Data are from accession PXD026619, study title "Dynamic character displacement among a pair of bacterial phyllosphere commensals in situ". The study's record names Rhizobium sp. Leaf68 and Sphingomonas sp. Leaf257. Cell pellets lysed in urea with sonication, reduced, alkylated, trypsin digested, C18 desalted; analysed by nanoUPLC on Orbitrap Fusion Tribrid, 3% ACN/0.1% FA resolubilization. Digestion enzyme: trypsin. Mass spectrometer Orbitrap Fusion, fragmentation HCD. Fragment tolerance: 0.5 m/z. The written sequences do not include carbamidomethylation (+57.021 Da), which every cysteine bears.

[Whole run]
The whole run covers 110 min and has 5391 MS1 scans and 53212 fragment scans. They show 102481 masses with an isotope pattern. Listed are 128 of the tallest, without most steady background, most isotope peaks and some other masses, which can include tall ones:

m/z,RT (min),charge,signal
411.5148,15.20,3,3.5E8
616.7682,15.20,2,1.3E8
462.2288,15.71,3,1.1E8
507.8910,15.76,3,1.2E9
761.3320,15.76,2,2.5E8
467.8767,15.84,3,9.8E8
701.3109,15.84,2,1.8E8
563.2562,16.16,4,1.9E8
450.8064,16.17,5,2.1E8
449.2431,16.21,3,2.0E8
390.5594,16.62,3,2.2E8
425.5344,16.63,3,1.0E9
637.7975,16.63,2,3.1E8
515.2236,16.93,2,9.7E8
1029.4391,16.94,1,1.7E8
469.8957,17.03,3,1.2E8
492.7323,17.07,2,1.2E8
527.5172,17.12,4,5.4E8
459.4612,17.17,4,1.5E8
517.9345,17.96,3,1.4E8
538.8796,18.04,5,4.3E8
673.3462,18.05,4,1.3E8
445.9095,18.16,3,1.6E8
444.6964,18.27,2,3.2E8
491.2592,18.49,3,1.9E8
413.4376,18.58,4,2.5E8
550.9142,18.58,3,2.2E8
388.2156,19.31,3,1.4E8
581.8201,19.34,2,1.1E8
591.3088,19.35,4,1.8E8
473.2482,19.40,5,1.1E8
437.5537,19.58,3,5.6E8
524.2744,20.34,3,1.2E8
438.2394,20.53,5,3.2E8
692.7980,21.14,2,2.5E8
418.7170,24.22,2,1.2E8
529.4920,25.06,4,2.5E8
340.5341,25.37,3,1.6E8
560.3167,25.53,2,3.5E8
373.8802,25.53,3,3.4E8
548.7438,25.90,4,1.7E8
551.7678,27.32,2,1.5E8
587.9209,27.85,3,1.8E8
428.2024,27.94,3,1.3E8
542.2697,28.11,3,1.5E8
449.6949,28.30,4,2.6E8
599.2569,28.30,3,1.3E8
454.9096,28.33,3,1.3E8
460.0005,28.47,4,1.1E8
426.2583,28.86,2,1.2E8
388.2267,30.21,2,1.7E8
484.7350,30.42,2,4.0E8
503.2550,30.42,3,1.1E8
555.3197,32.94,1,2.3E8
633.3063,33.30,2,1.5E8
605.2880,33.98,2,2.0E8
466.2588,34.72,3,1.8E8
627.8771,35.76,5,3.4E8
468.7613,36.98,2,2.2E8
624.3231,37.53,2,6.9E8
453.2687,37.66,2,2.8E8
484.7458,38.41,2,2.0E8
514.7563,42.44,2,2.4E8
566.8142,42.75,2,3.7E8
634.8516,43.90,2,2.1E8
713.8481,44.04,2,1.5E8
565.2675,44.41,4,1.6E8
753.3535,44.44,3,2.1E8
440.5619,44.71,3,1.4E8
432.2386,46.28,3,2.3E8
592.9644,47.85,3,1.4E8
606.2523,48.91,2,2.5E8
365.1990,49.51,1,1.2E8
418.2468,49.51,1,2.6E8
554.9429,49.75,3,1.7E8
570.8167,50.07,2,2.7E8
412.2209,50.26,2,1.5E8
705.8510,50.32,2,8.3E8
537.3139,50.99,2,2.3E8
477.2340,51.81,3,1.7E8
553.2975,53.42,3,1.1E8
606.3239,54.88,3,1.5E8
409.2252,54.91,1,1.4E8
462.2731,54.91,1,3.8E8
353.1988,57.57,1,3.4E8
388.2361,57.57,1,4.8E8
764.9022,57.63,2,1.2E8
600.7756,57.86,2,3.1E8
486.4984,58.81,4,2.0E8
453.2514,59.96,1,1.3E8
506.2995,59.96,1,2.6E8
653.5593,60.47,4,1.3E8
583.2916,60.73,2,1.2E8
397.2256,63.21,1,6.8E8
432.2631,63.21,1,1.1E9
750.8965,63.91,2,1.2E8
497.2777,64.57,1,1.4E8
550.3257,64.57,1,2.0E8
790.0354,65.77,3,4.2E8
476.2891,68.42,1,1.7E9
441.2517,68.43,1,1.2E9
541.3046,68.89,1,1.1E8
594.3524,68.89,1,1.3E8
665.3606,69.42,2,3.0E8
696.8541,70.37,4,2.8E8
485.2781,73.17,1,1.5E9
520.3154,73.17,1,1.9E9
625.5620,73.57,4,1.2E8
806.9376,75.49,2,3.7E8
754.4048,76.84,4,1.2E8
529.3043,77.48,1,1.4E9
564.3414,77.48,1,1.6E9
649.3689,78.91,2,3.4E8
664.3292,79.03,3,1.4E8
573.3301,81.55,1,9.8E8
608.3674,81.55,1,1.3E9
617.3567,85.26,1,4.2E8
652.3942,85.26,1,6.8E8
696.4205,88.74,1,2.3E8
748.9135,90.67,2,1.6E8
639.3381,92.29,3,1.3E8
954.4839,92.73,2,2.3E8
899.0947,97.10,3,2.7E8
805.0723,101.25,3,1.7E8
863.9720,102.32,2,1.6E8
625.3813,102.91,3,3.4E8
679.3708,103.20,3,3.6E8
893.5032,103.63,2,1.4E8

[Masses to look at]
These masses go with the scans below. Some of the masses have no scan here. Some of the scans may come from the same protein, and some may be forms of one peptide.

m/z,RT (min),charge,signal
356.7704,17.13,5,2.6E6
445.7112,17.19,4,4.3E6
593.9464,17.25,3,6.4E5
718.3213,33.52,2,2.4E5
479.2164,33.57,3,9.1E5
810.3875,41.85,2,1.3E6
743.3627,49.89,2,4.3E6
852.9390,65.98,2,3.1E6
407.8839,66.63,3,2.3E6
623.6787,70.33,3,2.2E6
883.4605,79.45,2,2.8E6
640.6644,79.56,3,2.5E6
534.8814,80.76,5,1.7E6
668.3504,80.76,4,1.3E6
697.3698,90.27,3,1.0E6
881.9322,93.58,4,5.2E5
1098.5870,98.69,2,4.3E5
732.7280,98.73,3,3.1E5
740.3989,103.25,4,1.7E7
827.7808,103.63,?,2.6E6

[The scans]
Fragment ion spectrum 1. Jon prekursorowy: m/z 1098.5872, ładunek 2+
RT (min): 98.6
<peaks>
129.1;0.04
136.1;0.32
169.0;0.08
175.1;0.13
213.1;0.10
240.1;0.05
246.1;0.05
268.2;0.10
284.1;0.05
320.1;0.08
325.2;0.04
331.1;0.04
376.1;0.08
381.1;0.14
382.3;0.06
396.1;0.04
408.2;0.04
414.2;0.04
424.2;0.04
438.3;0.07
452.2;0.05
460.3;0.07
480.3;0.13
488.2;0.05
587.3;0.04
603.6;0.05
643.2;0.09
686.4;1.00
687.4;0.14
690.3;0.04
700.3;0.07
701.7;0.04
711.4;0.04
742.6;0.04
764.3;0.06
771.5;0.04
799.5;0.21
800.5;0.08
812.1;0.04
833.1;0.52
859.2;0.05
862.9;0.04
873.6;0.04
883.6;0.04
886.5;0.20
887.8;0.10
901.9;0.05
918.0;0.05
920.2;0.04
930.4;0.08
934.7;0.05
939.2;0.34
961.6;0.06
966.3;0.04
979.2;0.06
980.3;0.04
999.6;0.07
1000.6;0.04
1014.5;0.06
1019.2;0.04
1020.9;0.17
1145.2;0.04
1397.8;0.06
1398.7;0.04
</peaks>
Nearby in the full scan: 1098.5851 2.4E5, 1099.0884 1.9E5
Matched peaks:
| m/z | ion |
|---|---|
| 129.1 | a(2)+ |
| 136.1 | Y immonium |
| 175.1 | y(1)+ |
| 246.1 | y(2)+ |
| 320.1 | b(3)+ |
| 460.3 | y(4)+ |
| 686.4 | y(6)+ |
| 687.4 | y(6)+ M+1 |
| 700.3 | b(7)+ |
| 771.5 | a(8)+ |
| 799.5 | b(8)+ or y(7)+ |
| 833.1 | y(16)++ |
| 886.5 | y(8)+ |
| 939.2 | y(18)++ |
| 999.6 | y(9)+ |
| 1000.6 | y(9)+ M+1 |
| 1020.9 | y(19)++ |
Assignment: GVYPDPAVGLNNLSIPETLAR
Match confidence: very high, 99%
Protein: a variant or close relative of Glycoside hydrolase family 2 (HKX05_11200, A0A7Y7QVW3, Sphingomonas sanguinis)

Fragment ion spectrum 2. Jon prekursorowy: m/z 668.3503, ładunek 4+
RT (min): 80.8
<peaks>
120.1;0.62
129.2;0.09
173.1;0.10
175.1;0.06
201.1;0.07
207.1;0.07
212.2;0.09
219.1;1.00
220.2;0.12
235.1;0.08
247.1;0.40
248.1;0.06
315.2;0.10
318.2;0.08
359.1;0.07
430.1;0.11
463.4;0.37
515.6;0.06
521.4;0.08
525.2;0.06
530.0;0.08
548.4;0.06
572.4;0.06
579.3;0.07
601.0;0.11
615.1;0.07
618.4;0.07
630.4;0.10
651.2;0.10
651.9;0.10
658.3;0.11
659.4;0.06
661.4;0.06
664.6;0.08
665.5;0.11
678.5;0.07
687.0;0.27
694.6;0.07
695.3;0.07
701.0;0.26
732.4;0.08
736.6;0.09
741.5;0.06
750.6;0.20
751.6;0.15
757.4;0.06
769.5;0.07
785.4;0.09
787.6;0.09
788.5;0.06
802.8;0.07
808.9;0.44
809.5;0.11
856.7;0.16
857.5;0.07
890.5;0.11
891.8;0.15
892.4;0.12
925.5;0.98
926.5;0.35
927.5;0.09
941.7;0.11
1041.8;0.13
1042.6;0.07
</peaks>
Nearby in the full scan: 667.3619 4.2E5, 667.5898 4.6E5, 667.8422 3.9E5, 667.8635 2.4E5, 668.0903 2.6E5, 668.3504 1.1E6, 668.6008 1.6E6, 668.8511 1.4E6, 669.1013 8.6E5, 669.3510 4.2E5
Matched peaks:
| m/z | ion |
|---|---|
| 120.1 | F immonium |
| 175.1 | y(1)+ |
| 219.1 | a(2)+ |
| 247.1 | b(2)+ |
| 318.2 | b(3)+ |
| 463.4 | y(8)++ |
| 521.4 | y(4)+ |
| 658.3 | y(5)+ |
| 687.0 | y(12)++ |
| 732.4 | y(20)+++ |
| 757.4 | y(6)+ |
| 785.4 | y(22)+++ |
| 808.9 | y(23)+++ |
| 856.7 | y(15)++ |
| 891.8 | y(16)++ |
| 925.5 | y(8)+ |
| 926.5 | y(8)+ M+1 |
| 941.7 | y(17)++ |
| 1041.8 | y(19)++ |
Assignment: FVATGISLVAHMANPHVPAVHMNTR
Match confidence: very high, 99%
Protein: coproporphyrinogen oxidase (NS258_13525, A0A147J6I9, Sphingomonas sanguinis)

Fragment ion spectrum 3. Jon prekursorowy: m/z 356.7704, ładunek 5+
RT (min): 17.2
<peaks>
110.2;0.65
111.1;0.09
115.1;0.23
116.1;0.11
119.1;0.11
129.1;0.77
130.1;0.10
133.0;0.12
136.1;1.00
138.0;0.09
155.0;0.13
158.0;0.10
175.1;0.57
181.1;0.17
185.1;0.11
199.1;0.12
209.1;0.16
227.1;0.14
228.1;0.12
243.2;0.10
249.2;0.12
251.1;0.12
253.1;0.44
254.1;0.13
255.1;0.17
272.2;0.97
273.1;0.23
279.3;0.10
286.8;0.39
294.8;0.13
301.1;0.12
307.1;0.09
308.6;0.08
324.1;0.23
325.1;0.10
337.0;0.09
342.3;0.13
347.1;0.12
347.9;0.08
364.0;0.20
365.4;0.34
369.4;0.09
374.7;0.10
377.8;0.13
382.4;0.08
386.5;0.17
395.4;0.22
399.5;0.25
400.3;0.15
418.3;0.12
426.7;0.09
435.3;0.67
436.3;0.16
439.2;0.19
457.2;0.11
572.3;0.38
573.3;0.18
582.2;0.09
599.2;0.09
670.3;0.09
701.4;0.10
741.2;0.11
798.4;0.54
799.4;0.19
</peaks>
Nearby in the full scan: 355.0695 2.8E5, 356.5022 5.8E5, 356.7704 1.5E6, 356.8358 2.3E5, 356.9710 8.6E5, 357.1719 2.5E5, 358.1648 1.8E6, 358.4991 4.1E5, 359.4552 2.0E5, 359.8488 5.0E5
Matched peaks:
| m/z | ion |
|---|---|
| 110.2 | H immonium |
| 136.1 | Y immonium |
| 158.0 | y(1)-NH3+ |
| 175.1 | y(1)+ |
| 255.1 | y(2)-NH3+ |
| 272.2 | y(2)+ |
| 286.8 | y(4)++ |
| 365.4 | b(7)++ |
| 418.3 | y(3)-NH3+ |
| 435.3 | y(3)+ |
| 436.3 | y(3)+ M+1 |
| 457.2 | y(7)++ |
| 572.3 | y(4)+ |
| 573.3 | y(4)+ M+1 |
| 701.4 | y(5)+ |
| 798.4 | y(6)+ |
| 799.4 | y(6)+ M+1 |
Assignment: LKAACDAHDPEHYPR
Match confidence: very high, 99%
Protein: coproporphyrinogen oxidase (NS258_13525, A0A147J6I9, Sphingomonas sanguinis)

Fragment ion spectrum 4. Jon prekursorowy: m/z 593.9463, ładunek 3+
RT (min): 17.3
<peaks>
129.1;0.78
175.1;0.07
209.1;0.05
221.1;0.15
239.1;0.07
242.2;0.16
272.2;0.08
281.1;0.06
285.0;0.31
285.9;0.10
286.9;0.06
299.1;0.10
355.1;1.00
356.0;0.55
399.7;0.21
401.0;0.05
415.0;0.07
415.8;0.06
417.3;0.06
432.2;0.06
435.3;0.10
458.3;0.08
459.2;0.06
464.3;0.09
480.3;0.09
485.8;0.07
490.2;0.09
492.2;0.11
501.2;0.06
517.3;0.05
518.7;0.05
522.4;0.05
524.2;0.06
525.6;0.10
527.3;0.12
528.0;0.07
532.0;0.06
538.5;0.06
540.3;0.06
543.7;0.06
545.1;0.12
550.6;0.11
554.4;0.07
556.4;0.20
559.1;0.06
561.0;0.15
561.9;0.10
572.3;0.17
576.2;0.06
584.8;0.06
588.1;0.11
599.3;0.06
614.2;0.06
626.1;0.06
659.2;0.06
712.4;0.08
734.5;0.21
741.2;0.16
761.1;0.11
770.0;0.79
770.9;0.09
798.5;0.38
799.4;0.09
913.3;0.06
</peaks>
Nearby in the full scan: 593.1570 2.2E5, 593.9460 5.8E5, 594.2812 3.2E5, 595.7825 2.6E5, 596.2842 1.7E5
Same neutral mass as scan 3, at another charge and at about the same time. Shared peaks include scan 3's y(1)+, y(2)+, y(3)+, y(4)+ and y(6)+.
Matched peaks:
| m/z | ion |
|---|---|
| 175.1 | y(1)+ |
| 242.2 | b(2)+ |
| 272.2 | y(2)+ |
| 399.7 | y(6)++ |
| 417.3 | y(3)-H2O+ |
| 435.3 | y(3)+ |
| 490.2 | y(12)+++ |
| 492.2 | b(9)++ |
| 525.6 | y(8)++ |
| 527.3 | b(5)-NH3+ |
| 540.3 | b(10)++ |
| 556.4 | y(14)+++ |
| 572.3 | y(4)+ |
| 588.1 | p-H2O+++ |
| 659.2 | b(6)+ |
| 712.4 | b(7)-H2O+ |
| 734.5 | y(12)++ |
| 761.1 | y(13)-H2O++ |
| 770.0 | y(13)++ |
| 798.5 | y(6)+ |
| 799.4 | y(6)+ M+1 |
| 913.3 | y(7)+ |
Assignment: LKAACDAHDPEHYPR
Match confidence: very high, 99%
Protein: coproporphyrinogen oxidase (NS258_13525, A0A147J6I9, Sphingomonas sanguinis)

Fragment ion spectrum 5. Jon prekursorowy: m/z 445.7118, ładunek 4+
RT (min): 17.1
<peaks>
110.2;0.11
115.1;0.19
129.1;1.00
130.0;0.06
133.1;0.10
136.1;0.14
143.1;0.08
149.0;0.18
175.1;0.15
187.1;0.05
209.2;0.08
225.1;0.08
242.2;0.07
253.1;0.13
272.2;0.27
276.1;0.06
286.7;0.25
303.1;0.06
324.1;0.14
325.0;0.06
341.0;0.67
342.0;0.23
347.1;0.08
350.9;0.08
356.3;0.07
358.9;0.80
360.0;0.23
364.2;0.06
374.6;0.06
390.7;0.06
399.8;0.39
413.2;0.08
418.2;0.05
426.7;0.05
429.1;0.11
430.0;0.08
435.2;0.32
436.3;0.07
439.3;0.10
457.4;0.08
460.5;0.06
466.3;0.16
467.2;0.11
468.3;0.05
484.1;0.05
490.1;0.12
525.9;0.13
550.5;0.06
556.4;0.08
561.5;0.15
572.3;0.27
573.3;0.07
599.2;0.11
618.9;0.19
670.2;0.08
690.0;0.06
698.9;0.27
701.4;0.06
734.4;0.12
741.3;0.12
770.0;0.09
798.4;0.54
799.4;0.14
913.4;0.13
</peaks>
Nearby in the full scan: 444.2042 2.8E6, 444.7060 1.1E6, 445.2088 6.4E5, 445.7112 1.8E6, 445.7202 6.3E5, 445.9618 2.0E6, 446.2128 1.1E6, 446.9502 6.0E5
The same neutral mass as scan 4, at another charge and at about the same time. Recurring here: that scan's y(6)+, y(6)++, y(7)+, y(8)++, y(12)++, y(12)+++, y(13)++ and y(14)+++.
Matched peaks:
| m/z | ion |
|---|---|
| 136.1 | Y immonium |
| 175.1 | y(1)+ |
| 242.2 | b(2)+ |
| 272.2 | y(2)+ |
| 286.7 | y(4)++ |
| 399.8 | y(6)++ |
| 418.2 | y(3)-NH3+ |
| 435.2 | y(3)+ |
| 436.3 | y(3)+ M+1 |
| 457.4 | y(7)++ |
| 490.1 | y(12)+++ |
| 525.9 | y(8)++ |
| 556.4 | y(14)+++ |
| 561.5 | y(9)++ |
| 572.3 | y(4)+ |
| 573.3 | y(4)+ M+1 |
| 618.9 | y(10)++ |
| 698.9 | y(11)++ |
| 701.4 | y(5)+ |
| 734.4 | y(12)++ |
| 770.0 | y(13)++ |
| 798.4 | y(6)+ |
| 799.4 | y(6)+ M+1 |
| 913.4 | y(7)+ |
Assignment: LKAACDAHDPEHYPR
Match confidence: very high, 99%
Protein: coproporphyrinogen oxidase (NS258_13525, A0A147J6I9, Sphingomonas sanguinis)

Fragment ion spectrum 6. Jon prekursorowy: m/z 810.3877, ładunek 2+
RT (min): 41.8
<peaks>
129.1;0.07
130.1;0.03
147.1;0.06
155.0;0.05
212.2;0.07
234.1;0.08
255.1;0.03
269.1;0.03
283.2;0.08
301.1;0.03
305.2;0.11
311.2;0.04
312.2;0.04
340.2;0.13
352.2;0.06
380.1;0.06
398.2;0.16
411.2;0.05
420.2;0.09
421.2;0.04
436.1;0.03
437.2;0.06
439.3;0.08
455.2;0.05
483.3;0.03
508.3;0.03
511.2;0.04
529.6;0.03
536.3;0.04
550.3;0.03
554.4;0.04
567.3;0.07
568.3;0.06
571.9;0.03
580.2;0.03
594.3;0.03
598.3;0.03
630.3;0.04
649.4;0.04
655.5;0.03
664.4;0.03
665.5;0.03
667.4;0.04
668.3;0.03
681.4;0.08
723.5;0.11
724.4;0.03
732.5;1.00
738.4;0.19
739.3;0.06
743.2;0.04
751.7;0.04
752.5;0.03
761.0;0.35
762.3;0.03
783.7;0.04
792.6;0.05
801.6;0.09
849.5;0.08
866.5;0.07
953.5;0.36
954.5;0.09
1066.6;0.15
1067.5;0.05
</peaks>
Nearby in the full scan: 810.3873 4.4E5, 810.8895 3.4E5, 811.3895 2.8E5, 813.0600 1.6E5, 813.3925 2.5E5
Matched peaks:
| m/z | ion |
|---|---|
| 147.1 | y(1)+ |
| 234.1 | y(2)+ |
| 283.2 | a(4)+ |
| 305.2 | y(3)+ |
| 311.2 | b(4)+ |
| 340.2 | a(5)+ |
| 411.2 | a(6)+ |
| 420.2 | y(4)+ |
| 439.3 | b(6)+ |
| 536.3 | b(7)-H2O+ |
| 550.3 | y(5)-NH3+ |
| 554.4 | b(7)+ |
| 567.3 | y(5)+ |
| 649.4 | b(8)-H2O+ |
| 664.4 | y(6)-NH3+ |
| 667.4 | b(8)+ |
| 681.4 | y(6)+ |
| 723.5 | y(15)-H2O++ |
| 732.5 | y(15)++ |
| 738.4 | y(7)+ |
| 739.3 | y(7)+ M+1 |
| 761.0 | y(16)++ |
| 801.6 | p-H2O++ |
| 849.5 | y(8)-NH3+ |
| 866.5 | y(8)+ |
| 953.5 | y(9)+ |
| 954.5 | y(9)+ M+1 |
| 1066.6 | y(10)+ |
| 1067.5 | y(10)+ M+1 |
Assignment: VGPGGADLSQGNFDASK
Match confidence: very high, 99%
Protein: Glycoside hydrolase family 2 (HKX05_11200, A0A7Y7QVW3, Sphingomonas sanguinis)

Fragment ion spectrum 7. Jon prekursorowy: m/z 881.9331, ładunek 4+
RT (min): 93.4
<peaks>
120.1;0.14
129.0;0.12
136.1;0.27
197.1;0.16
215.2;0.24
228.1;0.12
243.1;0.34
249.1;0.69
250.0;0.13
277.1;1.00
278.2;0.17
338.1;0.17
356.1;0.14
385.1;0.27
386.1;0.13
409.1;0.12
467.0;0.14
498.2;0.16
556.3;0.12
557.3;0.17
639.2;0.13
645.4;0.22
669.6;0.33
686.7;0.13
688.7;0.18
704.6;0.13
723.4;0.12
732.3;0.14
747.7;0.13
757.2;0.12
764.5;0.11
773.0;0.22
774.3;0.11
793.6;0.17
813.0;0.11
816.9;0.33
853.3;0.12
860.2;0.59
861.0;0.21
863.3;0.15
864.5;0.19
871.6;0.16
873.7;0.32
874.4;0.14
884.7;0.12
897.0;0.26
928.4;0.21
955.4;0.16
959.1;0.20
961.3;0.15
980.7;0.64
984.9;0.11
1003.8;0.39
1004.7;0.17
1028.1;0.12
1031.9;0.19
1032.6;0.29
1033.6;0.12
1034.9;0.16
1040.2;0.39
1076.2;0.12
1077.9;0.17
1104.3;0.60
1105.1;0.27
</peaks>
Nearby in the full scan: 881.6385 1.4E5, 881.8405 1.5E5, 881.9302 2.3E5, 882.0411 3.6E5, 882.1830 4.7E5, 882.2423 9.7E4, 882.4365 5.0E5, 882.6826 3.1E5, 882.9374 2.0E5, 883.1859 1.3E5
Matched peaks:
| m/z | ion |
|---|---|
| 120.1 | F immonium |
| 136.1 | Y immonium |
| 249.1 | a(2)+ |
| 277.1 | b(2)+ |
| 338.1 | y(3)-NH3+ |
| 557.3 | y(5)+ |
| 645.4 | y(11)++ |
| 669.6 | y(16)+++ |
| 704.6 | y(6)+ |
| 816.9 | y(21)+++ or y(13)++ |
| 864.5 | b(8)+ |
| 873.7 | y(14)++ |
| 955.4 | y(15)++ |
| 1003.8 | y(16)++ |
| 1040.2 | y(28)+++ or b(19)++ |
| 1104.3 | y(19)++ |
Assignment: LYMPSSNAVNLQGSGPYNWRPPVEYFTTHAK
Match confidence: very high, 99%
Protein: Glycoside hydrolase family 2 (HKX05_11200, A0A7Y7QVW3, Sphingomonas sanguinis)

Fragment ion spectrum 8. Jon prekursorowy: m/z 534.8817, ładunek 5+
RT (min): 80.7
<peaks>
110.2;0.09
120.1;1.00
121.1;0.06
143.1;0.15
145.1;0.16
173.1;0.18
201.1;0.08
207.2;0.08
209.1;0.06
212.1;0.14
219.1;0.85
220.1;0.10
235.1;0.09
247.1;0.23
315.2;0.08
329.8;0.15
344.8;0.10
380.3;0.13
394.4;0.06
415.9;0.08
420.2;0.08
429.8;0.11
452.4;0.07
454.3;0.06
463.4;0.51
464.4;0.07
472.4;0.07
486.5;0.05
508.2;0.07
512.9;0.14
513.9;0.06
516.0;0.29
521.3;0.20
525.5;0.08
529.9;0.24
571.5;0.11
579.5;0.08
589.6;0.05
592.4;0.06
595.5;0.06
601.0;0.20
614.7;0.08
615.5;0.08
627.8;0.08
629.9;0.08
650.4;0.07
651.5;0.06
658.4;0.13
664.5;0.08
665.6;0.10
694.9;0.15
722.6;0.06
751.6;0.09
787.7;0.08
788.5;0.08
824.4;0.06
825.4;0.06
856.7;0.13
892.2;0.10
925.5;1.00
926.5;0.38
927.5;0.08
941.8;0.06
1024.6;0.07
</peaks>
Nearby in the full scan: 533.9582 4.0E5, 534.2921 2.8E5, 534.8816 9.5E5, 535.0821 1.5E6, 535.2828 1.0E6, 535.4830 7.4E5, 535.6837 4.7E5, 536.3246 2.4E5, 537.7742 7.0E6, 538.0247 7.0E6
Same neutral mass as scan 2, at another charge and at about the same time. Shared peaks include scan 2's b(2)+, y(4)+, y(5)+, y(8)+, y(8)++, y(15)++ and y(16)++.
Matched peaks:
| m/z | ion |
|---|---|
| 110.2 | H immonium |
| 120.1 | F immonium |
| 219.1 | a(2)+ |
| 247.1 | b(2)+ |
| 329.8 | y(5)++ |
| 463.4 | y(8)++ |
| 512.9 | y(9)++ |
| 521.3 | y(4)+ |
| 571.5 | y(15)+++ or b(6)-H2O+ |
| 614.7 | b(12)++ |
| 629.9 | y(11)++ |
| 658.4 | y(5)+ |
| 694.9 | y(19)+++ |
| 722.6 | y(13)++ |
| 751.6 | y(21)+++ |
| 856.7 | y(15)++ |
| 892.2 | y(16)++ |
| 925.5 | y(8)+ |
| 926.5 | y(8)+ M+1 |
| 1024.6 | y(9)+ |
Assignment: FVATGISLVAHMANPHVPAVHMNTR
Match confidence: very high, 99%
Protein: coproporphyrinogen oxidase (NS258_13525, A0A147J6I9, Sphingomonas sanguinis)

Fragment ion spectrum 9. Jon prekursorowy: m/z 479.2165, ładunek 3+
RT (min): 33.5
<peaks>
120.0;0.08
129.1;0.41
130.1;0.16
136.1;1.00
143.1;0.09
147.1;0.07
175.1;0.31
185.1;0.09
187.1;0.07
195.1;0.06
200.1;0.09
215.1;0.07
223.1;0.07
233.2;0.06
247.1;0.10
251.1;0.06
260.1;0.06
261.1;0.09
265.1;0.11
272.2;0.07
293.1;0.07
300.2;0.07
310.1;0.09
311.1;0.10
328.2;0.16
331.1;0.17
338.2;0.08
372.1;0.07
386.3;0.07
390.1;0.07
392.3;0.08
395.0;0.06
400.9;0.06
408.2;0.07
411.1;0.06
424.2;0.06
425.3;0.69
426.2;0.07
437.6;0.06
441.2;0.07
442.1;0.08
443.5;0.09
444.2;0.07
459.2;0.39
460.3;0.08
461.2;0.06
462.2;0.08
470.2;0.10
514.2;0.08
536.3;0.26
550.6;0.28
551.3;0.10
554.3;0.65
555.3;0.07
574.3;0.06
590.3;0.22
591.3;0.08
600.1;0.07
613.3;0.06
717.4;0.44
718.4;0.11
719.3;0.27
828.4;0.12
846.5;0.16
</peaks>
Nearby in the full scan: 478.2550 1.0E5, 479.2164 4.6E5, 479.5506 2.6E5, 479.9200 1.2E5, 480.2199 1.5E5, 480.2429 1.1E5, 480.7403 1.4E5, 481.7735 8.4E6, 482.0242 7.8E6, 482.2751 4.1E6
Matched peaks:
| m/z | ion |
|---|---|
| 136.1 | Y immonium |
| 175.1 | y(1)+ |
| 200.1 | b(2)+ |
| 300.2 | a(3)+ |
| 310.1 | b(3)-H2O+ |
| 311.1 | b(3)-NH3+ |
| 328.2 | b(3)+ |
| 338.2 | y(2)+ |
| 408.2 | y(3)-NH3+ |
| 425.3 | y(3)+ |
| 426.2 | y(3)+ M+1 |
| 441.2 | b(4)-H2O+ |
| 459.2 | b(4)+ |
| 460.3 | b(4)+ M+1 |
| 536.3 | y(4)-H2O+ |
| 554.3 | y(4)+ |
| 555.3 | y(4)+ M+1 |
| 590.3 | b(5)+ |
| 591.3 | b(5)+ M+1 |
| 717.4 | y(5)+ |
| 718.4 | y(5)+ M+1 |
| 719.3 | b(6)+ |
| 828.4 | y(6)-H2O+ |
| 846.5 | y(6)+ |
Assignment: KAQMMEYESYR
Match confidence: very high, 99%
Protein: Glycoside hydrolase family 2 (HKX05_11200, A0A7Y7QVW3, Sphingomonas sanguinis)

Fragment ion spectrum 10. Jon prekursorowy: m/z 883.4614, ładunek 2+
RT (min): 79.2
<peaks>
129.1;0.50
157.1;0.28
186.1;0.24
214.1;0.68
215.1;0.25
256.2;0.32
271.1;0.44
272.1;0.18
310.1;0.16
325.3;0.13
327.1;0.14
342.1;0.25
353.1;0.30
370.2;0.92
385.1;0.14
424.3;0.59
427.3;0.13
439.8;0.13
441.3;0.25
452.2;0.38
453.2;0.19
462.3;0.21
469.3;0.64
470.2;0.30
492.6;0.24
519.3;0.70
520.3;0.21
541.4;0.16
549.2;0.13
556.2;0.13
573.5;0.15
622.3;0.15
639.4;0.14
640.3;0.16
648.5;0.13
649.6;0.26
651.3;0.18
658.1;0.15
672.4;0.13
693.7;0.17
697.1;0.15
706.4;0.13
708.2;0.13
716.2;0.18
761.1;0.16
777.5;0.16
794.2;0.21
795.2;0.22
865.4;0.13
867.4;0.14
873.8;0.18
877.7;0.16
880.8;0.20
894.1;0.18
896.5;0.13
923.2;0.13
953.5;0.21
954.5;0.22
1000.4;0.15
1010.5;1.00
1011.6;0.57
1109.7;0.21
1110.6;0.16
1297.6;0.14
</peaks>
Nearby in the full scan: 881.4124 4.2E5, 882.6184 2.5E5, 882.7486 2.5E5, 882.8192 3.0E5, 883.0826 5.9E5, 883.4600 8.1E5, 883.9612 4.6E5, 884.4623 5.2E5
Matched peaks:
| m/z | ion |
|---|---|
| 129.1 | a(2)+ |
| 157.1 | b(2)+ |
| 256.2 | b(3)+ |
| 342.1 | a(4)+ |
| 370.2 | b(4)+ |
| 441.3 | a(5)+ |
| 452.2 | b(5)-NH3+ |
| 462.3 | y(4)+ |
| 469.3 | b(5)+ |
| 519.3 | y(5)+ |
| 520.3 | y(5)+ M+1 |
| 556.2 | b(6)+ |
| 639.4 | b(7)-H2O+ |
| 640.3 | b(7)-NH3+ |
| 649.6 | y(13)++ |
| 896.5 | y(8)+ |
| 953.5 | y(9)+ |
| 954.5 | b(11)-NH3+ |
| 1010.5 | y(10)+ |
| 1011.6 | y(10)+ M+1 |
| 1109.7 | y(11)+ |
| 1110.6 | y(11)+ M+1 |
| 1297.6 | y(13)+ |
Assignment: VGVNVSTVGGTFEGPFAK
Match confidence: very high, 99%
Protein: coproporphyrinogen oxidase (NS258_13525, A0A147J6I9, Sphingomonas sanguinis)

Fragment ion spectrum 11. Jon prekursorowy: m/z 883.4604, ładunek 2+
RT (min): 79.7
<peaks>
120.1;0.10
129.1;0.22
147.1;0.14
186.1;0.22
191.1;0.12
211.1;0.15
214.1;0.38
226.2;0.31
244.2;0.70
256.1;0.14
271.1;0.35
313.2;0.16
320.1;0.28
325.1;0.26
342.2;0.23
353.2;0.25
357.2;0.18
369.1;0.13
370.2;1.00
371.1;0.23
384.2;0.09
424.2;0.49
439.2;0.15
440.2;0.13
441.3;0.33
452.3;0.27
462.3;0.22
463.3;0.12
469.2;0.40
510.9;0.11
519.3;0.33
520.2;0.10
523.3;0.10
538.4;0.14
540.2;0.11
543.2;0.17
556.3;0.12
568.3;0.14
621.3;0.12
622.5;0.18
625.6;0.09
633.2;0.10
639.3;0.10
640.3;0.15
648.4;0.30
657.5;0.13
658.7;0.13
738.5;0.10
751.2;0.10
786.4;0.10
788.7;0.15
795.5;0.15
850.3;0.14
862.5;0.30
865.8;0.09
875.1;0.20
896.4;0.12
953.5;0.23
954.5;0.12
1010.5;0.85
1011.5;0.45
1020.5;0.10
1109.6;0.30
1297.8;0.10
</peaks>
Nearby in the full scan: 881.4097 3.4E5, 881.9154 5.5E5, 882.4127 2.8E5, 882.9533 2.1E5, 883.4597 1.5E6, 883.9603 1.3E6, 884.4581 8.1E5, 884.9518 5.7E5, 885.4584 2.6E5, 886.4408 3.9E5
The same precursor as scan 10 and at about the same time. Shared peaks include that scan's b(5)+, b(6)+, y(4)+, y(5)+, y(8)+, y(9)+, y(10)+ and y(11)+.
Matched peaks:
| m/z | ion |
|---|---|
| 120.1 | F immonium |
| 129.1 | a(2)+ or y(1)-H2O+ |
| 147.1 | y(1)+ |
| 256.1 | b(3)+ |
| 342.2 | a(4)+ |
| 353.2 | b(4)-NH3+ |
| 370.2 | b(4)+ |
| 371.1 | b(4)+ M+1 |
| 441.3 | a(5)+ |
| 452.3 | b(5)-NH3+ |
| 462.3 | y(4)+ |
| 469.2 | b(5)+ |
| 519.3 | y(5)+ |
| 520.2 | y(5)+ M+1 |
| 556.3 | b(6)+ |
| 639.3 | b(7)-H2O+ |
| 640.3 | b(7)-NH3+ or y(13)-H2O++ |
| 648.4 | y(6)+ |
| 657.5 | b(7)+ |
| 795.5 | y(7)+ |
| 896.4 | y(8)+ |
| 953.5 | y(9)+ |
| 1010.5 | y(10)+ |
| 1011.5 | y(10)+ M+1 |
| 1109.6 | y(11)+ |
Assignment: VGVNVSTVGGTFEGPFAK
Match confidence: very high, 99%
Protein: coproporphyrinogen oxidase (NS258_13525, A0A147J6I9, Sphingomonas sanguinis)

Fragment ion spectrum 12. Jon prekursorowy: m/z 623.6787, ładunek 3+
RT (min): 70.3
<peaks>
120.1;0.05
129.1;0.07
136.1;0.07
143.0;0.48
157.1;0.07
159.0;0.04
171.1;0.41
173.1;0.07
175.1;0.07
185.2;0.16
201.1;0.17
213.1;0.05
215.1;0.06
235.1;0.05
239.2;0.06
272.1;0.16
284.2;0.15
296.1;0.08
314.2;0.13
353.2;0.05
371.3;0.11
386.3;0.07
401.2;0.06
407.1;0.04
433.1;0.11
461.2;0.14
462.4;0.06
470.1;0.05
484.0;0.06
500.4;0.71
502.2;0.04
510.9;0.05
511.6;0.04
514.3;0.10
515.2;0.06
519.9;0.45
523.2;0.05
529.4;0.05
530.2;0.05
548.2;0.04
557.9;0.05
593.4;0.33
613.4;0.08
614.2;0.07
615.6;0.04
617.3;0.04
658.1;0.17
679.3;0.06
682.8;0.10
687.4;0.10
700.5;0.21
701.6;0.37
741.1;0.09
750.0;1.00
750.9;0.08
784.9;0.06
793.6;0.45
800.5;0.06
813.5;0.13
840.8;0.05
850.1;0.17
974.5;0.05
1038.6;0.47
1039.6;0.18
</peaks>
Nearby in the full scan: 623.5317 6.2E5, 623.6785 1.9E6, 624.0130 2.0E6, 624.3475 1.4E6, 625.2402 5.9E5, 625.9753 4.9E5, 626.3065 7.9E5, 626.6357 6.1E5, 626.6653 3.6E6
Matched peaks:
| m/z | ion |
|---|---|
| 120.1 | F immonium |
| 143.0 | a(2)+ |
| 157.1 | y(1)-H2O+ |
| 171.1 | b(2)+ |
| 175.1 | y(1)+ |
| 272.1 | y(2)+ |
| 284.2 | b(3)+ |
| 353.2 | b(4)-H2O+ |
| 371.3 | b(4)+ |
| 386.3 | y(3)+ |
| 500.4 | y(13)+++ |
| 514.3 | y(4)+ |
| 519.9 | y(9)++ |
| 593.4 | y(10)++ |
| 613.4 | y(5)+ |
| 658.1 | y(11)++ |
| 700.5 | y(6)+ |
| 701.6 | y(12)++ |
| 741.1 | y(13)-H2O++ |
| 750.0 | y(13)++ |
| 793.6 | y(14)++ |
| 813.5 | y(7)+ |
| 850.1 | y(15)++ |
| 1038.6 | y(9)+ |
| 1039.6 | y(9)+ M+1 |
Assignment: AVLSPSEFPQLSVKNPR
Match confidence: very high, 99%
Protein: Glycoside hydrolase family 2 (HKX05_11200, A0A7Y7QVW3, Sphingomonas sanguinis)

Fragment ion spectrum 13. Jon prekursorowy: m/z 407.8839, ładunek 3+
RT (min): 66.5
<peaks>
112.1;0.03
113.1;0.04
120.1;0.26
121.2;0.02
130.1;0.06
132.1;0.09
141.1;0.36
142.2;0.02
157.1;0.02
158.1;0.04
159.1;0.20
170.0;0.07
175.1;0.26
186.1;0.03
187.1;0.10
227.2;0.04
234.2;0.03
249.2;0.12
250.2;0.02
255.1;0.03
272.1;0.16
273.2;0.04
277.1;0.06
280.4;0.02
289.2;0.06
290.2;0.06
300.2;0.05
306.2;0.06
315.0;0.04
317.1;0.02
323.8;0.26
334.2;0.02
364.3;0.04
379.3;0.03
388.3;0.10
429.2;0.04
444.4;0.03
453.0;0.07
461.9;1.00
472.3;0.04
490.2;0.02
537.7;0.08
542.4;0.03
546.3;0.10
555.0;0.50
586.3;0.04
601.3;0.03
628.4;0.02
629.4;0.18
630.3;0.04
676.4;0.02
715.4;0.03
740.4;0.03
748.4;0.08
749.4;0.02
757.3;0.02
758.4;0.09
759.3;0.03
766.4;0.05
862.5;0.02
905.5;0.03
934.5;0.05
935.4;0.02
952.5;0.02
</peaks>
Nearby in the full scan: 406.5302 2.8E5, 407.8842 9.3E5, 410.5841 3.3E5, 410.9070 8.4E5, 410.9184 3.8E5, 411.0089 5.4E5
Matched peaks:
| m/z | ion |
|---|---|
| 120.1 | F immonium |
| 157.1 | y(1)-H2O+ |
| 159.1 | W immonium |
| 175.1 | y(1)+ |
| 187.1 | y(4)+++ |
| 272.1 | a(2)+ or y(2)-H2O+ |
| 300.2 | b(2)+ |
| 323.8 | y(5)++ |
| 388.3 | y(6)++ |
| 461.9 | y(7)++ |
| 555.0 | y(8)++ |
| 629.4 | y(5)-NH3+ |
| 630.3 | y(5)-NH3+ M+1 |
| 758.4 | b(6)-H2O+ or y(6)-NH3+ |
Assignment: LWFESLRDR
Match confidence: very high, 99%
Protein: coproporphyrinogen oxidase (NS258_13525, A0A147J6I9, Sphingomonas sanguinis)

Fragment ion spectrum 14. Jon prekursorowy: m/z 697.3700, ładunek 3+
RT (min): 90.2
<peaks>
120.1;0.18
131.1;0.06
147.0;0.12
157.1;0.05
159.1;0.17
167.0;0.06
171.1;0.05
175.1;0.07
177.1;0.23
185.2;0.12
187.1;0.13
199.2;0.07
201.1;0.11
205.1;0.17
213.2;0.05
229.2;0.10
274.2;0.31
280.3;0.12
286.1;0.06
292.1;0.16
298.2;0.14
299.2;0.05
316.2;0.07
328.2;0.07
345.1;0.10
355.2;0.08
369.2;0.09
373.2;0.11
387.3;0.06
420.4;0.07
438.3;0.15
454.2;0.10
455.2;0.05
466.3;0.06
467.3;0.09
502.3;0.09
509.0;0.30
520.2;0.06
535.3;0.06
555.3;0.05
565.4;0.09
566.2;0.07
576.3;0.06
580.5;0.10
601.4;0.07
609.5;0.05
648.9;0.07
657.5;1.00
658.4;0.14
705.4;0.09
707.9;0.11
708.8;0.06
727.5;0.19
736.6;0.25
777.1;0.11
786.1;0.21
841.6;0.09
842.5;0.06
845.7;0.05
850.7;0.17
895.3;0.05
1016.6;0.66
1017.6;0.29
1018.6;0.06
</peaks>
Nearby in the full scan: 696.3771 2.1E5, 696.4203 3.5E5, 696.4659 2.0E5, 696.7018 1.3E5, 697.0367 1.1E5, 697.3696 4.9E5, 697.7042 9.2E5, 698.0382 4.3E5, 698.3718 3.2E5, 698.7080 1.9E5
Matched peaks:
| m/z | ion |
|---|---|
| 120.1 | F immonium |
| 157.1 | y(1)-H2O+ |
| 159.1 | W immonium |
| 175.1 | y(1)+ |
| 177.1 | a(2)+ |
| 187.1 | b(2)-H2O+ |
| 205.1 | b(2)+ |
| 274.2 | b(3)-H2O+ |
| 286.1 | y(2)-NH3+ |
| 292.1 | b(3)+ |
| 373.2 | b(4)-H2O+ |
| 502.3 | b(5)-H2O+ |
| 509.0 | y(8)++ |
| 520.2 | b(5)+ |
| 565.4 | y(9)++ |
| 576.3 | y(4)+ |
| 601.4 | b(6)-H2O+ |
| 657.5 | y(11)++ |
| 705.4 | y(5)+ |
| 707.9 | y(12)++ |
| 727.5 | y(13)-H2O++ |
| 736.6 | y(13)++ |
| 777.1 | y(14)-H2O++ or b(8)+ |
| 786.1 | y(14)++ |
| 841.6 | y(15)-H2O++ |
| 850.7 | y(15)++ |
| 1016.6 | y(8)+ |
| 1017.6 | y(8)+ M+1 |
Assignment: GFSVEVGTPSLPTLESWKR
Match confidence: very high, 99%
Protein: a variant or close relative of Glycoside hydrolase family 2 (HKX05_11200, A0A7Y7QVW3, Sphingomonas sanguinis)

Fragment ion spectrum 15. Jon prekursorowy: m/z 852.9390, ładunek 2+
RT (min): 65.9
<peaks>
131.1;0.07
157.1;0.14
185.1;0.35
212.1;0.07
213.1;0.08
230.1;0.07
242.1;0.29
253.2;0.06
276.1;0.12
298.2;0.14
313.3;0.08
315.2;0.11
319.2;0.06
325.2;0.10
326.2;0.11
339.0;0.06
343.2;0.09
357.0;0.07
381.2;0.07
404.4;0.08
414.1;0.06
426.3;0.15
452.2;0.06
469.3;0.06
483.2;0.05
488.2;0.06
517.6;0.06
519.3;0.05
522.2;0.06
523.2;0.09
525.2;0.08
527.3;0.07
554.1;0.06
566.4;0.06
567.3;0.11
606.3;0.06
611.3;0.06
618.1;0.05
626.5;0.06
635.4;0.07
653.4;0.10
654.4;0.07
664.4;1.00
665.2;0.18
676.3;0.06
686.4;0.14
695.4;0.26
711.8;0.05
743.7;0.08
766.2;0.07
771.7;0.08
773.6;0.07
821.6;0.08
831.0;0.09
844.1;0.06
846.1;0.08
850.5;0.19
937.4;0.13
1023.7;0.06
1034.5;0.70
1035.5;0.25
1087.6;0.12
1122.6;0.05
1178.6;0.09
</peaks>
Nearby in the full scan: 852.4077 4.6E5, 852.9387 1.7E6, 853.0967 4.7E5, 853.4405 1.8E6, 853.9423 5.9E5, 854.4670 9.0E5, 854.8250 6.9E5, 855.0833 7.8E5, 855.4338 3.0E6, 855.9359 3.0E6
Matched peaks:
| m/z | ion |
|---|---|
| 157.1 | y(1)-H2O+ or a(2)+ |
| 185.1 | b(2)+ |
| 276.1 | y(2)+ |
| 298.2 | b(3)+ |
| 404.4 | y(3)+ |
| 426.3 | b(4)+ |
| 469.3 | y(7)++ |
| 527.3 | b(5)+ |
| 566.4 | b(6)-H2O+ |
| 567.3 | y(4)+ or b(6)-NH3+ |
| 653.4 | b(7)-H2O+ |
| 664.4 | y(5)+ |
| 665.2 | y(5)+ M+1 |
| 695.4 | y(12)-H2O++ |
| 844.1 | p-H2O++ |
| 850.5 | y(6)+ |
| 937.4 | y(7)+ |
| 1034.5 | y(8)+ |
| 1035.5 | y(8)+ M+1 |
| 1178.6 | y(10)+ |
Assignment: LALQTGSPSWPYQTR
Match confidence: low, 50%
Also possible: IALQTGSPSWPYQTR (low, 50%)
Leucine and isoleucine cannot be told apart here.
Protein: Glycoside hydrolase family 2 (HKX05_11200, A0A7Y7QVW3, Sphingomonas sanguinis)

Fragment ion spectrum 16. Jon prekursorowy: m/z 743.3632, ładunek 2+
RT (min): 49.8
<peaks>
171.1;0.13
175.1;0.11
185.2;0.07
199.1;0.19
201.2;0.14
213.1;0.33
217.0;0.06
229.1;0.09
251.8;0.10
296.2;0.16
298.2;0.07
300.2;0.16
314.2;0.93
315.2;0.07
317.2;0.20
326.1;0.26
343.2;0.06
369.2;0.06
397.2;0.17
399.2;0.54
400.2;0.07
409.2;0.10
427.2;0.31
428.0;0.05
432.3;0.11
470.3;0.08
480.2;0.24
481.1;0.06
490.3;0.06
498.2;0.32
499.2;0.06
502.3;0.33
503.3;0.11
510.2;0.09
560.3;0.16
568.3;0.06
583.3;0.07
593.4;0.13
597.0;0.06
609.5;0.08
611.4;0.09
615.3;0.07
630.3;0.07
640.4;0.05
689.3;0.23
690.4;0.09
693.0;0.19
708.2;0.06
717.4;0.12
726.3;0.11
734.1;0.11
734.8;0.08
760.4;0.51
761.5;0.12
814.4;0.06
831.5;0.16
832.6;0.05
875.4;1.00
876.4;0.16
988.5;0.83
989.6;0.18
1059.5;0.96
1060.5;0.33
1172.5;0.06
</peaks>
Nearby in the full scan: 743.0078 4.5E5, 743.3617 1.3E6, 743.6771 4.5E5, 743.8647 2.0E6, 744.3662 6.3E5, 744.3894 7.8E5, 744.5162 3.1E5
Matched peaks:
| m/z | ion |
|---|---|
| 171.1 | a(2)+ |
| 175.1 | y(1)+ |
| 199.1 | b(2)+ |
| 229.1 | y(2)-NH3+ |
| 296.2 | b(3)-H2O+ |
| 300.2 | y(3)-NH3+ |
| 314.2 | b(3)+ |
| 317.2 | y(3)+ |
| 399.2 | a(4)+ |
| 409.2 | b(4)-H2O+ |
| 427.2 | b(4)+ |
| 428.0 | b(4)+ M+1 |
| 432.3 | y(4)+ |
| 470.3 | a(5)+ |
| 480.2 | b(5)-H2O+ |
| 481.1 | b(5)-H2O+ M+1 |
| 498.2 | b(5)+ |
| 499.2 | b(5)+ M+1 |
| 560.3 | y(5)+ |
| 583.3 | a(6)+ |
| 593.4 | b(6)-H2O+ |
| 611.4 | b(6)+ |
| 689.3 | y(6)+ |
| 690.4 | y(6)+ M+1 |
| 693.0 | y(13)++ |
| 726.3 | b(7)+ |
| 760.4 | y(7)+ |
| 761.5 | y(7)+ M+1 |
| 875.4 | y(8)+ |
| 876.4 | y(8)+ M+1 |
| 988.5 | y(9)+ |
| 989.6 | y(9)+ M+1 |
| 1059.5 | y(10)+ |
| 1060.5 | y(10)+ M+1 |
| 1172.5 | y(11)+ |
Assignment: TPDIALDAEQDAAR
Match confidence: very high, 99%
Protein: coproporphyrinogen oxidase (NS258_13525, A0A147J6I9, Sphingomonas sanguinis)

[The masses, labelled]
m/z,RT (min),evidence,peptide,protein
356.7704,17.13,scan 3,LKAACDAHDPEHYPR,coproporphyrinogen oxidase (A0A147J6I9)
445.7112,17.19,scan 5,LKAACDAHDPEHYPR,coproporphyrinogen oxidase (A0A147J6I9)
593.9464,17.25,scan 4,LKAACDAHDPEHYPR,coproporphyrinogen oxidase (A0A147J6I9)
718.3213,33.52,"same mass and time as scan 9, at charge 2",KAQMMEYESYR,Glycoside hydrolase family 2 (A0A7Y7QVW3)
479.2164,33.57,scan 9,KAQMMEYESYR,Glycoside hydrolase family 2 (A0A7Y7QVW3)
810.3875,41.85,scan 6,VGPGGADLSQGNFDASK,Glycoside hydrolase family 2 (A0A7Y7QVW3)
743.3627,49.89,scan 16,TPDIALDAEQDAAR,coproporphyrinogen oxidase (A0A147J6I9)
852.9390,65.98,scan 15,LALQTGSPSWPYQTR (I or L uncertain),Glycoside hydrolase family 2 (A0A7Y7QVW3)
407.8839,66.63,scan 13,LWFESLRDR,coproporphyrinogen oxidase (A0A147J6I9)
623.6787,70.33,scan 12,AVLSPSEFPQLSVKNPR,Glycoside hydrolase family 2 (A0A7Y7QVW3)
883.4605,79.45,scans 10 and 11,VGVNVSTVGGTFEGPFAK,coproporphyrinogen oxidase (A0A147J6I9)
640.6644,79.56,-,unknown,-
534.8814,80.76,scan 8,FVATGISLVAHMANPHVPAVHMNTR,coproporphyrinogen oxidase (A0A147J6I9)
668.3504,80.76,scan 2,FVATGISLVAHMANPHVPAVHMNTR,coproporphyrinogen oxidase (A0A147J6I9)
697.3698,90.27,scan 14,GFSVEVGTPSLPTLESWKR,a variant or close relative of Glycoside hydrolase family 2 (A0A7Y7QVW3)
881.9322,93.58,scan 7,LYMPSSNAVNLQGSGPYNWRPPVEYFTTHAK,Glycoside hydrolase family 2 (A0A7Y7QVW3)
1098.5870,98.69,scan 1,GVYPDPAVGLNNLSIPETLAR,a variant or close relative of Glycoside hydrolase family 2 (A0A7Y7QVW3)
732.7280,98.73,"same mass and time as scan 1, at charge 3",GVYPDPAVGLNNLSIPETLAR,a variant or close relative of Glycoside hydrolase family 2 (A0A7Y7QVW3)
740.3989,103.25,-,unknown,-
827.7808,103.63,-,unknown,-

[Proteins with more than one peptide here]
- Scans 1, 6, 7, 9, 12, 14 and 15: 7 peptides of Glycoside hydrolase family 2 (HKX05_11200, A0A7Y7QVW3, Sphingomonas sanguinis) or of its close relatives.
- Scans 2, 3, 4, 5, 8, 10, 11, 13 and 16: 5 peptides of coproporphyrinogen oxidase (NS258_13525, A0A147J6I9, Sphingomonas sanguinis). These scans cover residues 5-27, 76-93, 104-128 and 160-174 of its 286 residues.